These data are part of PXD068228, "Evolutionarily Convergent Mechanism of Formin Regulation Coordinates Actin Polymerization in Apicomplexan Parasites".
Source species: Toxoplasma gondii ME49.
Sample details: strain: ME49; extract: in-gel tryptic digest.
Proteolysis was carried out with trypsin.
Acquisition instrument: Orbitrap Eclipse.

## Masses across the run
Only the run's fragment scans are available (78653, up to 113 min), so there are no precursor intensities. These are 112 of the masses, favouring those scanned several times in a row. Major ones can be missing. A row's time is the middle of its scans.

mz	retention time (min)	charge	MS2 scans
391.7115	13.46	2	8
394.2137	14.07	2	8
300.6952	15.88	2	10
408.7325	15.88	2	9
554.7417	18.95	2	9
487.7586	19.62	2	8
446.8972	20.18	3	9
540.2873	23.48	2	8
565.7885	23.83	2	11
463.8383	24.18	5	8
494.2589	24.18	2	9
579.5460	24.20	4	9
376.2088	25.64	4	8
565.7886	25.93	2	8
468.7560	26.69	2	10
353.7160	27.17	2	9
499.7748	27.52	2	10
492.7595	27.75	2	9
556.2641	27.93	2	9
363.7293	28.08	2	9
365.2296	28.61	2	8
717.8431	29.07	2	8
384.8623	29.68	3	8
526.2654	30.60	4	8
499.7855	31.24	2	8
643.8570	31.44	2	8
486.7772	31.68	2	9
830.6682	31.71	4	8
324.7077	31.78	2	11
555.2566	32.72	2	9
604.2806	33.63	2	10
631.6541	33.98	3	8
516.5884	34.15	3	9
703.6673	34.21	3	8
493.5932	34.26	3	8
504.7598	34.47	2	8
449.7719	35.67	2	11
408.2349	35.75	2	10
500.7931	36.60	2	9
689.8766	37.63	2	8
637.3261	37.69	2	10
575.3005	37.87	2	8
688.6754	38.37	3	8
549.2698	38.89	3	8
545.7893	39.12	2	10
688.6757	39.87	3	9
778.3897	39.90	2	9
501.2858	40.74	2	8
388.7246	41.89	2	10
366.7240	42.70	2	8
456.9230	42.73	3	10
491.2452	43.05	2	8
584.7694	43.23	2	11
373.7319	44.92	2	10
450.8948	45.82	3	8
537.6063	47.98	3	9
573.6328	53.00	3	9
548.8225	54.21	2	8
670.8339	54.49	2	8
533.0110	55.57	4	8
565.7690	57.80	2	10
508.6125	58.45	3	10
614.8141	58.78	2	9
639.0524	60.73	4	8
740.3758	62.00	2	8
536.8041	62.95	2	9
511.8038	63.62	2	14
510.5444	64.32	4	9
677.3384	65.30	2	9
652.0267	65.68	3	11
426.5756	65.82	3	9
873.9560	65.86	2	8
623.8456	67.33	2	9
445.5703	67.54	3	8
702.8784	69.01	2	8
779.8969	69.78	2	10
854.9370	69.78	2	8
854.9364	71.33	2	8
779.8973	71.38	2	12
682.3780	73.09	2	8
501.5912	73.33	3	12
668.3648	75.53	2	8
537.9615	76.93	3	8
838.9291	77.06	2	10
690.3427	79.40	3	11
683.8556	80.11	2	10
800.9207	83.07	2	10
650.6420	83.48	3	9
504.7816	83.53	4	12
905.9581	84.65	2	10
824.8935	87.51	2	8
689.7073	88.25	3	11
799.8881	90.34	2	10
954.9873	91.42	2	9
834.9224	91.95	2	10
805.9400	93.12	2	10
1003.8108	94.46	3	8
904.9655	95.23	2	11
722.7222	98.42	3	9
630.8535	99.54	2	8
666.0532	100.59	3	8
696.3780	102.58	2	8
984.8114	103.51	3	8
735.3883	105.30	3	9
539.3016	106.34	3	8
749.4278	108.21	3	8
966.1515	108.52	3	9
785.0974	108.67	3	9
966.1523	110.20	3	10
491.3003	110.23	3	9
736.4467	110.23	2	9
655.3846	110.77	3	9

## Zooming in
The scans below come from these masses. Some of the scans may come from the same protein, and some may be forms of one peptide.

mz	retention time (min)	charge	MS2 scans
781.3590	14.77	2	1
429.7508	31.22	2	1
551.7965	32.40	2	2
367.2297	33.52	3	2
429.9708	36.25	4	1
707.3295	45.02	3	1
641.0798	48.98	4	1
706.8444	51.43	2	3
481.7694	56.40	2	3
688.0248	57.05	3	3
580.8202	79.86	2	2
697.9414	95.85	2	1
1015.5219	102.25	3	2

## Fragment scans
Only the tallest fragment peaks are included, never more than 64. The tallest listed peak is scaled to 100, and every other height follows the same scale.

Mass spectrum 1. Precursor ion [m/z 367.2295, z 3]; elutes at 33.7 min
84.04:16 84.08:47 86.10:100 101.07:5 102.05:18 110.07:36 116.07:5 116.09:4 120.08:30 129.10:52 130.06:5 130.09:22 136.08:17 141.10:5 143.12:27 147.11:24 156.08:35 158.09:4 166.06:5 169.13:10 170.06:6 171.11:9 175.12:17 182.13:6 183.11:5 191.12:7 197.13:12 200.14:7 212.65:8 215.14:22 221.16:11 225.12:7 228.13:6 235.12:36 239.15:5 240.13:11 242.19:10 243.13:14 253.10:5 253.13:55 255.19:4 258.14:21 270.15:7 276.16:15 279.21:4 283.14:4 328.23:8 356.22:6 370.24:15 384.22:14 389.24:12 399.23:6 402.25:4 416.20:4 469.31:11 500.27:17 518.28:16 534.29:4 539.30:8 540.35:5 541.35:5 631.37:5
What each peak is: 84.04 = imm E-H2O, 84.08 = imm K-NH3, 86.10 = imm L/I, 101.07 = imm Q, 102.05 = imm E, 129.10 = y1-H2O, 130.09 = y1-NH3, 147.11 = y1, 242.19 = b2, 258.14 = y2-H2O, 276.16 = y2, 356.22 = b6^2+, 370.24 = b3, 389.24 = y3, 469.31 = b4, 500.27 = y4-H2O, 518.28 = y4, 631.37 = y5
Peptide candidates:
  LKQVLELEK, probability 0.99
Source protein: Transmembrane protein (TGME49_239610, A0A125YFL5)

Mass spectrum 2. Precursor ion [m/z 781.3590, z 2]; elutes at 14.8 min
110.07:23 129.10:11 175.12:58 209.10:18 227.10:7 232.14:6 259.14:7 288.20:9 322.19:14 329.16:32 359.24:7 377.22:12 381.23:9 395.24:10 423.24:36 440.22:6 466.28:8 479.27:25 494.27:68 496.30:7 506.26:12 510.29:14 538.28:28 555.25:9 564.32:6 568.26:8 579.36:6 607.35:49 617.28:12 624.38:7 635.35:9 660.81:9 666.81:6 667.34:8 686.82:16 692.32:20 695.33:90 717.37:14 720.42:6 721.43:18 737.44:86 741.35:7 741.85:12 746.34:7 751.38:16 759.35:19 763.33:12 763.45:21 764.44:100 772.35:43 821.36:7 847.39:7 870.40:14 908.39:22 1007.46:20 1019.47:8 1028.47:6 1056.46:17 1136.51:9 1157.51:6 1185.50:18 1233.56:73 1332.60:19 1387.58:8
What each peak is: 175.12 = y1, 259.14 = y2-NH3, 329.16 = b3, 377.22 = y3, 506.26 = y4, 555.25 = b5, 617.28 = y11^2+, 686.82 = y12-NH3^2+, 692.32 = y6, 695.33 = y12^2+, 741.35 = b7, 772.35 = parent-H2O^2+, 821.36 = y7, 870.40 = b8, 908.39 = y8, 1007.46 = y9, 1028.47 = a10, 1056.46 = b10, 1136.51 = y10, 1157.51 = a11, 1185.50 = b11, 1233.56 = y11, 1387.58 = b13
Peptide candidates:
  GDRPEVSEGEETTR, probability 0.99
Source protein: Transmembrane protein (TGME49_239610, A0A125YFL5)

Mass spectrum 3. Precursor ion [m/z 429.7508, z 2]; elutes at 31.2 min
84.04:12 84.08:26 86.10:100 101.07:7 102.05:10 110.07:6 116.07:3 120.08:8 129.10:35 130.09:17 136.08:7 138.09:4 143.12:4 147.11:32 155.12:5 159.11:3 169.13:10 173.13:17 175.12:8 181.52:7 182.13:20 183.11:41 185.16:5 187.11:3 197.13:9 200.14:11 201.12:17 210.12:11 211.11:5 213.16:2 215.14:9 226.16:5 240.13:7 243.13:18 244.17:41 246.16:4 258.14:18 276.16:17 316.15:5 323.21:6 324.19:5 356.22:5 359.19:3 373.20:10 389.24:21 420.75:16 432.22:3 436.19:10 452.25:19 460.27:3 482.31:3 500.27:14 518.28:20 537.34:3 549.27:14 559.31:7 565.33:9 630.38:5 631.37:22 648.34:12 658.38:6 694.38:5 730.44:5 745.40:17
Relative to scan 1, this peptide measures about 241.18 Da lighter. Recurring here: scan 1's y1, y2, y3, y4 and y5.
What each peak is: 84.04 = imm E-H2O, 84.08 = imm K-NH3, 86.10 = imm L/I, 101.07 = a1, 102.05 = imm E, 129.10 = y1-H2O, 130.09 = y1-NH3, 147.11 = y1, 185.16 = int. VL-CO, 200.14 = a2, 210.12 = b2-H2O, 211.11 = b2-NH3, 213.16 = int. VL, 215.14 = int. LE-CO, 243.13 = int. LE, 258.14 = y2-H2O, 276.16 = y2, 323.21 = b3-H2O, 324.19 = b3-NH3, 356.22 = int. LEL, 389.24 = y3, 420.75 = parent-H2O^2+, 452.25 = b4-H2O, 500.27 = y4-H2O, 518.28 = y4, 565.33 = b5-H2O, 631.37 = y5, 694.38 = b6-H2O, 730.44 = y6
Peptide candidates:
  QVLELEK, probability 0.99
Source protein: Transmembrane protein (TGME49_239610, A0A125YFL5)

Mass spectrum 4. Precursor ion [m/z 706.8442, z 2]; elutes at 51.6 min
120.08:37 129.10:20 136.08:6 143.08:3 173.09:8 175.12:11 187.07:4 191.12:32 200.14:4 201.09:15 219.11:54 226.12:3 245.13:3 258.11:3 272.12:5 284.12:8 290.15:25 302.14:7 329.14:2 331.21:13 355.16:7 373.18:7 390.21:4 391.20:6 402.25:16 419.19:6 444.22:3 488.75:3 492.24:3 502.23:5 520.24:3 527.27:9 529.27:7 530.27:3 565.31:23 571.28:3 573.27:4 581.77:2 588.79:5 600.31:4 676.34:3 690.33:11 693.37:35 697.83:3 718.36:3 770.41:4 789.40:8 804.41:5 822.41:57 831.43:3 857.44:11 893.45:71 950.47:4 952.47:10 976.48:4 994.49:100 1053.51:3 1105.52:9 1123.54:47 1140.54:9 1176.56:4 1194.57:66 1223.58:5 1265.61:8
What each peak is: 120.08 = imm F, 136.08 = imm Y, 143.08 = int. AA, 173.09 = int. TA, 175.12 = y1, 191.12 = a2, 201.09 = int. AE, 219.11 = b2, 258.11 = int. EQ, 272.12 = int. AAE, 284.12 = int. AET-H2O, 290.15 = b3, 302.14 = int. AET, 329.14 = int. AEQ, 331.21 = y3, 391.20 = a4, 402.25 = y4, 419.19 = b4, 488.75 = y9-H2O^2+, 492.24 = a5, 502.23 = b5-H2O, 520.24 = b5, 565.31 = y5, 573.27 = b6-H2O, 588.79 = y11-H2O^2+, 676.34 = y6-NH3, 693.37 = y6, 697.83 = parent-H2O^2+, 804.41 = y7-H2O, 822.41 = y7, 893.45 = y8, 976.48 = y9-H2O, 994.49 = y9, 1105.52 = y10-H2O, 1123.54 = y10, 1176.56 = y11-H2O, 1194.57 = y11, 1265.61 = y12
Peptide candidates:
  FAAETAEQYAGVR, probability 0.99
Source protein: Transmembrane protein (TGME49_239610, A0A125YFL5)
Apparently also in the isolation window: AKGDAGAFLM(+15.99)STYVYHNTR/3 at m/z 706.67, with 200.14 = b2, 390.21 = y3, 527.27 = y4, 571.28 = b7, 690.33 = y5, 718.36 = b8, 789.40 = y6, 831.43 = b9, 952.47 = y7, 1053.51 = y8, 1140.54 = y9

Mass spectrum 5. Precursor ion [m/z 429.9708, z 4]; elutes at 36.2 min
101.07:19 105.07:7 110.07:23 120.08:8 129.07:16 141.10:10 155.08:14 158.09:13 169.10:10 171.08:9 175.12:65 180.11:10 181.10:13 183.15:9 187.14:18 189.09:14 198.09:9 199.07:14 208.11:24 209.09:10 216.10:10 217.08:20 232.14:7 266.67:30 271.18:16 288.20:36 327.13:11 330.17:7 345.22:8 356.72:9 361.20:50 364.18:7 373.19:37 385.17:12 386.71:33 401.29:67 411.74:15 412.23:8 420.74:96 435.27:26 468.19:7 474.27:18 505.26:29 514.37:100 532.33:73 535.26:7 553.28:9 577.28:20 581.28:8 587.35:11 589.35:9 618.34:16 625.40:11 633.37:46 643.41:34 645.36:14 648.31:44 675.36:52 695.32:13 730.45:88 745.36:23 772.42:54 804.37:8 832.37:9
What each peak is: 101.07 = imm Q, 110.07 = imm H, 158.09 = y1-NH3, 175.12 = y1, 232.14 = y2, 345.22 = y3, 386.71 = y7^2+, 468.19 = int. SQDH, 505.26 = y4, 535.26 = y14^3+, 553.28 = a5, 581.28 = b5, 618.34 = y5, 675.36 = y6, 772.42 = y7
Peptide candidates:
  LSQDHLNHPGIC(+57.02)LGR, probability 0.99
Source protein: Transmembrane protein (TGME49_239610, A0A125YFL5)

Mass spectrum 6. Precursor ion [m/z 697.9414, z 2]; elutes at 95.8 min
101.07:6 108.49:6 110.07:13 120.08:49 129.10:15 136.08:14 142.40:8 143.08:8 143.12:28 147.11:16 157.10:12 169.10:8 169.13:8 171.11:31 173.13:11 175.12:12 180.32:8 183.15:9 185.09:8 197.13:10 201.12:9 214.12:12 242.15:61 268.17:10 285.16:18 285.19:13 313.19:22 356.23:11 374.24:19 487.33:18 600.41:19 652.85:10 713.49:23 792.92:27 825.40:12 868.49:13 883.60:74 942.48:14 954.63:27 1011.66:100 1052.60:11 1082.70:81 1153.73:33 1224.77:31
What each peak is: 129.10 = y1-H2O, 143.08 = int. AA, 143.12 = a2, 147.11 = y1, 171.11 = b2, 214.12 = int. AAA, 242.15 = b3, 285.19 = a4, 313.19 = b4, 356.23 = y4-H2O, 374.24 = y4, 487.33 = y5, 600.41 = y6, 713.49 = y7, 883.60 = y9, 954.63 = y10, 1011.66 = y11, 1082.70 = y12, 1153.73 = y13, 1224.77 = y14
Peptide candidates:
  AVAAAGAGLLLLGGLK, probability 0.99
Source protein: Transmembrane protein (TGME49_239610, A0A125YFL5)

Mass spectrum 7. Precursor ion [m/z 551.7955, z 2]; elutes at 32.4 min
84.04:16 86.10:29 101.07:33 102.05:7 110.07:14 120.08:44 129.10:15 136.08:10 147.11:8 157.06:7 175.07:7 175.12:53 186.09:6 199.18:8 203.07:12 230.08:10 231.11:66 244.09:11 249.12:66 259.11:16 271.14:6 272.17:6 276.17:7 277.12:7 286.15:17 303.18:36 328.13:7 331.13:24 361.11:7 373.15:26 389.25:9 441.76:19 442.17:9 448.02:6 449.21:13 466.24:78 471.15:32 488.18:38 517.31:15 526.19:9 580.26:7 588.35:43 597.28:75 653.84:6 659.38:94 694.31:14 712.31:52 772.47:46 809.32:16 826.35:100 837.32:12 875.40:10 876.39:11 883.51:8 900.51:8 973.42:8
What each peak is: 84.04 = imm Q-NH3, 86.10 = imm L/I, 101.07 = imm Q, 175.07 = a2, 175.12 = y1, 203.07 = b2, 271.14 = int. AAQ, 276.17 = y2, 331.13 = b3, 389.25 = y3, 441.76 = y8-H2O^2+, 517.31 = y4, 588.35 = y5, 659.38 = y6, 772.47 = y7, 883.51 = y8-NH3
Peptide candidates:
  SDQLAAQITR, probability 0.99
Source protein: Transmembrane protein (TGME49_239610, A0A125YFL5)
Apparently also in the isolation window: EFNDMYQR/2 at m/z 551.74, with 277.12 = b2, 303.18 = y2, 466.24 = y3, 597.28 = y4, 712.31 = y5, 826.35 = y6, 973.42 = y7

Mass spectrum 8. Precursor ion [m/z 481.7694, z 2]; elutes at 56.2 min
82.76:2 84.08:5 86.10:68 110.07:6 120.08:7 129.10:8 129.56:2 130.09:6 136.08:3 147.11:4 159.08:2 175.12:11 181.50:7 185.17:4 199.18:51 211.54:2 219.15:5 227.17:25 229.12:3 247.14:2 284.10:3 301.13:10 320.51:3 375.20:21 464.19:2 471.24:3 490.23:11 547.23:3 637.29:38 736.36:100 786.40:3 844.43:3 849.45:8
What each peak is: 86.10 = imm L/I, 120.08 = imm F, 175.12 = y1, 199.18 = a2, 219.15 = int. VF-CO, 227.17 = b2, 247.14 = int. VF, 375.20 = y3, 490.23 = y4, 637.29 = y5, 736.36 = y6, 849.45 = y7
Peptide candidates:
  LIVFDAER, probability 0.99
Source protein: Transmembrane protein (TGME49_239610, A0A125YFL5)

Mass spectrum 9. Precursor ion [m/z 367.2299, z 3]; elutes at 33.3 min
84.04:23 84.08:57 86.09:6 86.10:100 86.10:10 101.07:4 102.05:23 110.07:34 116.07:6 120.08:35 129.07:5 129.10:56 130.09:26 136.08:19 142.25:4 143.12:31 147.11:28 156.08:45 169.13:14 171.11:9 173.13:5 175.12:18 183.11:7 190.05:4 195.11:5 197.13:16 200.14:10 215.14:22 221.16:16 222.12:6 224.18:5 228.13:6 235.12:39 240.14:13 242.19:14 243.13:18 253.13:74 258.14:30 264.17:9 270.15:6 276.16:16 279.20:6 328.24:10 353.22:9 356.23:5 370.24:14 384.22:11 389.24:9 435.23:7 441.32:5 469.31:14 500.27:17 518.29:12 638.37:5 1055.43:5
Same precursor as scan 1 and at about the same time. Recurring here: scan 1's b2, b3, b4, b6^2+, y1, y2, y3 and y4.
What each peak is: 84.04 = imm E-H2O, 84.08 = imm K-NH3, 86.10 = imm L/I, 101.07 = imm Q, 102.05 = imm E, 129.10 = y1-H2O, 130.09 = y1-NH3, 147.11 = y1, 224.18 = b2-H2O, 242.19 = b2, 258.14 = y2-H2O, 276.16 = y2, 353.22 = b3-NH3, 356.23 = b6^2+, 370.24 = b3, 389.24 = y3, 441.32 = a4, 469.31 = b4, 500.27 = y4-H2O, 518.29 = y4
Peptide candidates:
  LKQVLELEK, probability 0.99
Source protein: Transmembrane protein (TGME49_239610, A0A125YFL5)

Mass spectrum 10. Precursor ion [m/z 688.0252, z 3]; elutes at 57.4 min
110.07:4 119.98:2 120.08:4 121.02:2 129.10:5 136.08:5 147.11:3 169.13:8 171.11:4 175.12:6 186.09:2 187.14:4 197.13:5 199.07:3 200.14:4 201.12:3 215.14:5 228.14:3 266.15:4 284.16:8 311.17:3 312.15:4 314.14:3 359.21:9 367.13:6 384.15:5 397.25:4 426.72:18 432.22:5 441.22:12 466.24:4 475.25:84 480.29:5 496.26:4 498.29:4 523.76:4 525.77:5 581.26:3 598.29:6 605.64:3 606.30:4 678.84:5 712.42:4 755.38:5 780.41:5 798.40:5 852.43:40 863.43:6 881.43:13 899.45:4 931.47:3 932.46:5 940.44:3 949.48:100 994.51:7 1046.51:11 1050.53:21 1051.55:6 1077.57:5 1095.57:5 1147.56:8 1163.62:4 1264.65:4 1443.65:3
What each peak is: 110.07 = imm H, 169.13 = int. PV-CO, 175.12 = y1, 186.09 = b2, 187.14 = int. LT-CO, 197.13 = int. PV, 201.12 = int. SL, 215.14 = int. LT, 266.15 = int. PVS-H2O, 284.16 = int. PVS, 359.21 = y3, 384.15 = b4-H2O, 397.25 = int. PVSL, 426.72 = y8^2+, 466.24 = y9-H2O^2+, 475.25 = y9^2+, 496.26 = y4, 498.29 = int. PVSLT, 525.77 = y10^2+, 581.26 = b6-NH3, 598.29 = b6, 755.38 = y7, 798.40 = b8, 852.43 = y8, 881.43 = b9-H2O, 899.45 = b9, 931.47 = y9-H2O, 932.46 = y9-NH3, 949.48 = y9, 994.51 = b10-H2O, 1050.53 = y10, 1095.57 = b11-H2O, 1163.62 = y11, 1264.65 = y12
Peptide candidates:
  QGSEPVSLTLTPPSATHPSR, probability 0.99
Source protein: Transmembrane protein (TGME49_239610, A0A125YFL5)

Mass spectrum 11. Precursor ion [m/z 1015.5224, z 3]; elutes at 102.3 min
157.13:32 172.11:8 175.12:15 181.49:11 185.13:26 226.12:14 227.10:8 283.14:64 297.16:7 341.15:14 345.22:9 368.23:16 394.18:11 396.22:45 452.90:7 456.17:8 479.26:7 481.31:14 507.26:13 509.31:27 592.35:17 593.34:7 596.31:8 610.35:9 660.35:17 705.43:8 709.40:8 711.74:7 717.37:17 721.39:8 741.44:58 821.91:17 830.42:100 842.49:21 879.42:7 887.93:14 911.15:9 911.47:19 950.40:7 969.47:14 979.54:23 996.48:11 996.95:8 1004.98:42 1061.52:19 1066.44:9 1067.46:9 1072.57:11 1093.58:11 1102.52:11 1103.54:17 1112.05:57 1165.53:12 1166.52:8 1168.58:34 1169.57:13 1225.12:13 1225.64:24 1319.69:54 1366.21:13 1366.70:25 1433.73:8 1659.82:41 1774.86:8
What each peak is: 157.13 = a2, 175.12 = y1, 185.13 = b2, 227.10 = int. EP, 283.14 = int. PGQ, 341.15 = int. PEN, 345.22 = y3, 396.22 = int. PGQL, 456.17 = int. DPEN, 509.31 = int. PGQLI, 596.31 = b6, 610.35 = int. PGQLIT, 660.35 = y11^2+, 717.37 = y12^2+, 741.44 = y6, 821.91 = y14-NH3^2+, 830.42 = y14^2+, 842.49 = y7, 879.42 = y15-NH3^2+, 887.93 = y15^2+, 969.47 = y16^2+, 979.54 = y8, 996.48 = y17-NH3^2+, 1004.98 = y17^2+, 1061.52 = y18^2+, 1093.58 = y9, 1103.54 = y19-NH3^2+, 1112.05 = y19^2+, 1168.58 = y20^2+, 1225.12 = y21^2+, 1319.69 = y11, 1366.21 = y24^2+, 1433.73 = y12, 1659.82 = y14, 1774.86 = y15
Peptide candidates:
  ALEPGQLITIAYDPENPENHTPWIAVR, probability 0.99
Source protein: Transmembrane protein (TGME49_239610, A0A125YFL5)

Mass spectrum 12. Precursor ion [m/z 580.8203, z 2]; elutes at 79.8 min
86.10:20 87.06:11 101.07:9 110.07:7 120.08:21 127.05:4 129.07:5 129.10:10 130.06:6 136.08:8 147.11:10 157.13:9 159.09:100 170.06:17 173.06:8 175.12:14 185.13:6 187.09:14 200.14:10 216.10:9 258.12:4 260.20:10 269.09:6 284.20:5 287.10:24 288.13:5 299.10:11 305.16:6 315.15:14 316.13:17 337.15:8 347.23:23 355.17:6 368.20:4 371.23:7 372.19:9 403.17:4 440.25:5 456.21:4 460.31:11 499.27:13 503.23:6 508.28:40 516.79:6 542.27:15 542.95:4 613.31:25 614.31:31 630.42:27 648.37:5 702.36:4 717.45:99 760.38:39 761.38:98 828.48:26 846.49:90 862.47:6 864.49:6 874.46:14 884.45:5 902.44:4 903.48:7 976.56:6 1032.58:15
What each peak is: 86.10 = imm L/I, 101.07 = a2, 129.07 = b2, 129.10 = y1-H2O, 147.11 = y1, 159.09 = imm W, 260.20 = y2, 284.20 = int. GLL, 288.13 = int. WE-CO, 315.15 = b3, 316.13 = int. WE, 347.23 = y3, 371.23 = int. SGLL, 460.31 = y4, 508.28 = y9-NH3^2+, 516.79 = y9^2+, 630.42 = y6, 717.45 = y7, 828.48 = y8-H2O, 846.49 = y8, 1032.58 = y9
Peptide candidates:
  GAWESGLLSLK, probability 0.99
Source protein: Transmembrane protein (TGME49_239610, A0A125YFL5)
Apparently also in the isolation window: GDNIFAGYFR/2 at m/z 580.28, with 173.06 = b2, 175.12 = y1, 287.10 = b3, 542.27 = y4, 613.31 = y5, 760.38 = y6

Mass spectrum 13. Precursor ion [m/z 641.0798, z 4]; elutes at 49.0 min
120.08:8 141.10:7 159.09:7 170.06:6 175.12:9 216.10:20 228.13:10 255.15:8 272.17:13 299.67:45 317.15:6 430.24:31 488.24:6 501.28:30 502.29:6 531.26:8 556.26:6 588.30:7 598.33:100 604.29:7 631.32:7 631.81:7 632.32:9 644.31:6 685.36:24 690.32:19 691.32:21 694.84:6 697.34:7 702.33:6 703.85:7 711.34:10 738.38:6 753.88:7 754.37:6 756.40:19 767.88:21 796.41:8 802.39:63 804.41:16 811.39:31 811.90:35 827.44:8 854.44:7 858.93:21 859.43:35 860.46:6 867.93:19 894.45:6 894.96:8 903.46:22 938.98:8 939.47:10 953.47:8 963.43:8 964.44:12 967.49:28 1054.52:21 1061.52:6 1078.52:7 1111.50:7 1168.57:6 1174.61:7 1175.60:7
What each peak is: 175.12 = y1, 216.10 = b2, 255.15 = y2-NH3, 272.17 = y2, 299.67 = y6^2+, 317.15 = b3, 430.24 = y4, 501.28 = y5, 531.26 = b9^2+, 598.33 = y6, 631.32 = b11^2+, 631.81 = b11^2+ 13C, 632.32 = b11^2+ 13C2, 685.36 = y7, 702.33 = b12-H2O^2+, 711.34 = b12^2+, 738.38 = y8-H2O, 756.40 = y8, 767.88 = b13^2+, 802.39 = b14-H2O^2+, 811.39 = b14^2+, 811.90 = b14^2+ 13C, 827.44 = y9, 854.44 = parent^3+, 858.93 = b15-H2O^2+, 859.43 = b15-H2O^2+ 13C, 867.93 = b15^2+, 894.45 = b16-H2O^2+, 903.46 = b16^2+, 938.98 = b17^2+, 1061.52 = b9
Peptide candidates:
  SQTPERPQHLSC(+57.02)LSLAASPASAPR, probability 0.99
Source protein: Transmembrane protein (TGME49_239610, A0A125YFL5)

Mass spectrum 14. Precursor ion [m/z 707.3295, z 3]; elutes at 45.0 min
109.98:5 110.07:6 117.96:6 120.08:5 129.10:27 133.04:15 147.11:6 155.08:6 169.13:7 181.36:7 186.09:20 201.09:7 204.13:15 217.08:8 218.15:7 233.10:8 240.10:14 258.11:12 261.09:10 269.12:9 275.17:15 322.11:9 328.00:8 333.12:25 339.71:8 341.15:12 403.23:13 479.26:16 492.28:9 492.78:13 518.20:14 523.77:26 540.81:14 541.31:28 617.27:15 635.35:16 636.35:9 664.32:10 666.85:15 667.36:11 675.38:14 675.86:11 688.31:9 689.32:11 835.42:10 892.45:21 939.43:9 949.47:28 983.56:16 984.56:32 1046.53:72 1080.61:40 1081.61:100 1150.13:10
What each peak is: 120.08 = imm F, 129.10 = y1-H2O, 133.04 = imm C(cam), 147.11 = y1, 204.13 = y2, 240.10 = int. GEA-H2O, 258.11 = int. GEA, 275.17 = y3, 341.15 = int. PGGE, 479.26 = y5, 523.77 = y12^2+, 617.27 = b7, 635.35 = y7, 688.31 = b8, 835.42 = y9, 892.45 = y10, 949.47 = y11, 1046.53 = y12
Peptide candidates:
  VAC(+57.02)SGAAAEEQPGGEAGVGFAGK, probability 0.99
Source protein: Transmembrane protein (TGME49_239610, A0A125YFL5)
Apparently also in the isolation window: ANM(+15.99)PPEQLLANAK/2 at m/z 706.86, with 186.09 = b2, 218.15 = y2, 333.12 = b3, 403.23 = y4, 983.56 = y9, 1080.61 = y10

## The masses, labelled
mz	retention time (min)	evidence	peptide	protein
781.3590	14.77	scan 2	GDRPEVSEGEETTR	Transmembrane protein (A0A125YFL5)
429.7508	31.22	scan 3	QVLELEK	Transmembrane protein (A0A125YFL5)
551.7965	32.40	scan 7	SDQLAAQITR	Transmembrane protein (A0A125YFL5)
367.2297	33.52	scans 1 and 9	LKQVLELEK	Transmembrane protein (A0A125YFL5)
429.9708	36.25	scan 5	LSQDHLNHPGIC(+57.02)LGR	Transmembrane protein (A0A125YFL5)
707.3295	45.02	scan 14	VAC(+57.02)SGAAAEEQPGGEAGVGFAGK	Transmembrane protein (A0A125YFL5)
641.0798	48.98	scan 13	SQTPERPQHLSC(+57.02)LSLAASPASAPR	Transmembrane protein (A0A125YFL5)
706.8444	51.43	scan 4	FAAETAEQYAGVR	Transmembrane protein (A0A125YFL5)
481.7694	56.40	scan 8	LIVFDAER	Transmembrane protein (A0A125YFL5)
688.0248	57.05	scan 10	QGSEPVSLTLTPPSATHPSR	Transmembrane protein (A0A125YFL5)
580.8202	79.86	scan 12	GAWESGLLSLK	Transmembrane protein (A0A125YFL5)
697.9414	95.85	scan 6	AVAAAGAGLLLLGGLK	Transmembrane protein (A0A125YFL5)
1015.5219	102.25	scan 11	ALEPGQLITIAYDPENPENHTPWIAVR	Transmembrane protein (A0A125YFL5)

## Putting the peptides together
- Scans 1, 2, 3, 4, 5, 6, 7, 8, 9, 10, 11, 12, 13 and 14: 13 peptides of Transmembrane protein (TGME49_239610, A0A125YFL5). These scans cover residues 53-65, 184-198, 246-254, 296-306, 333-356, 375-384, 409-428, 443-465, 490-503, 523-549, 565-572 and 580-595 of its 612 residues.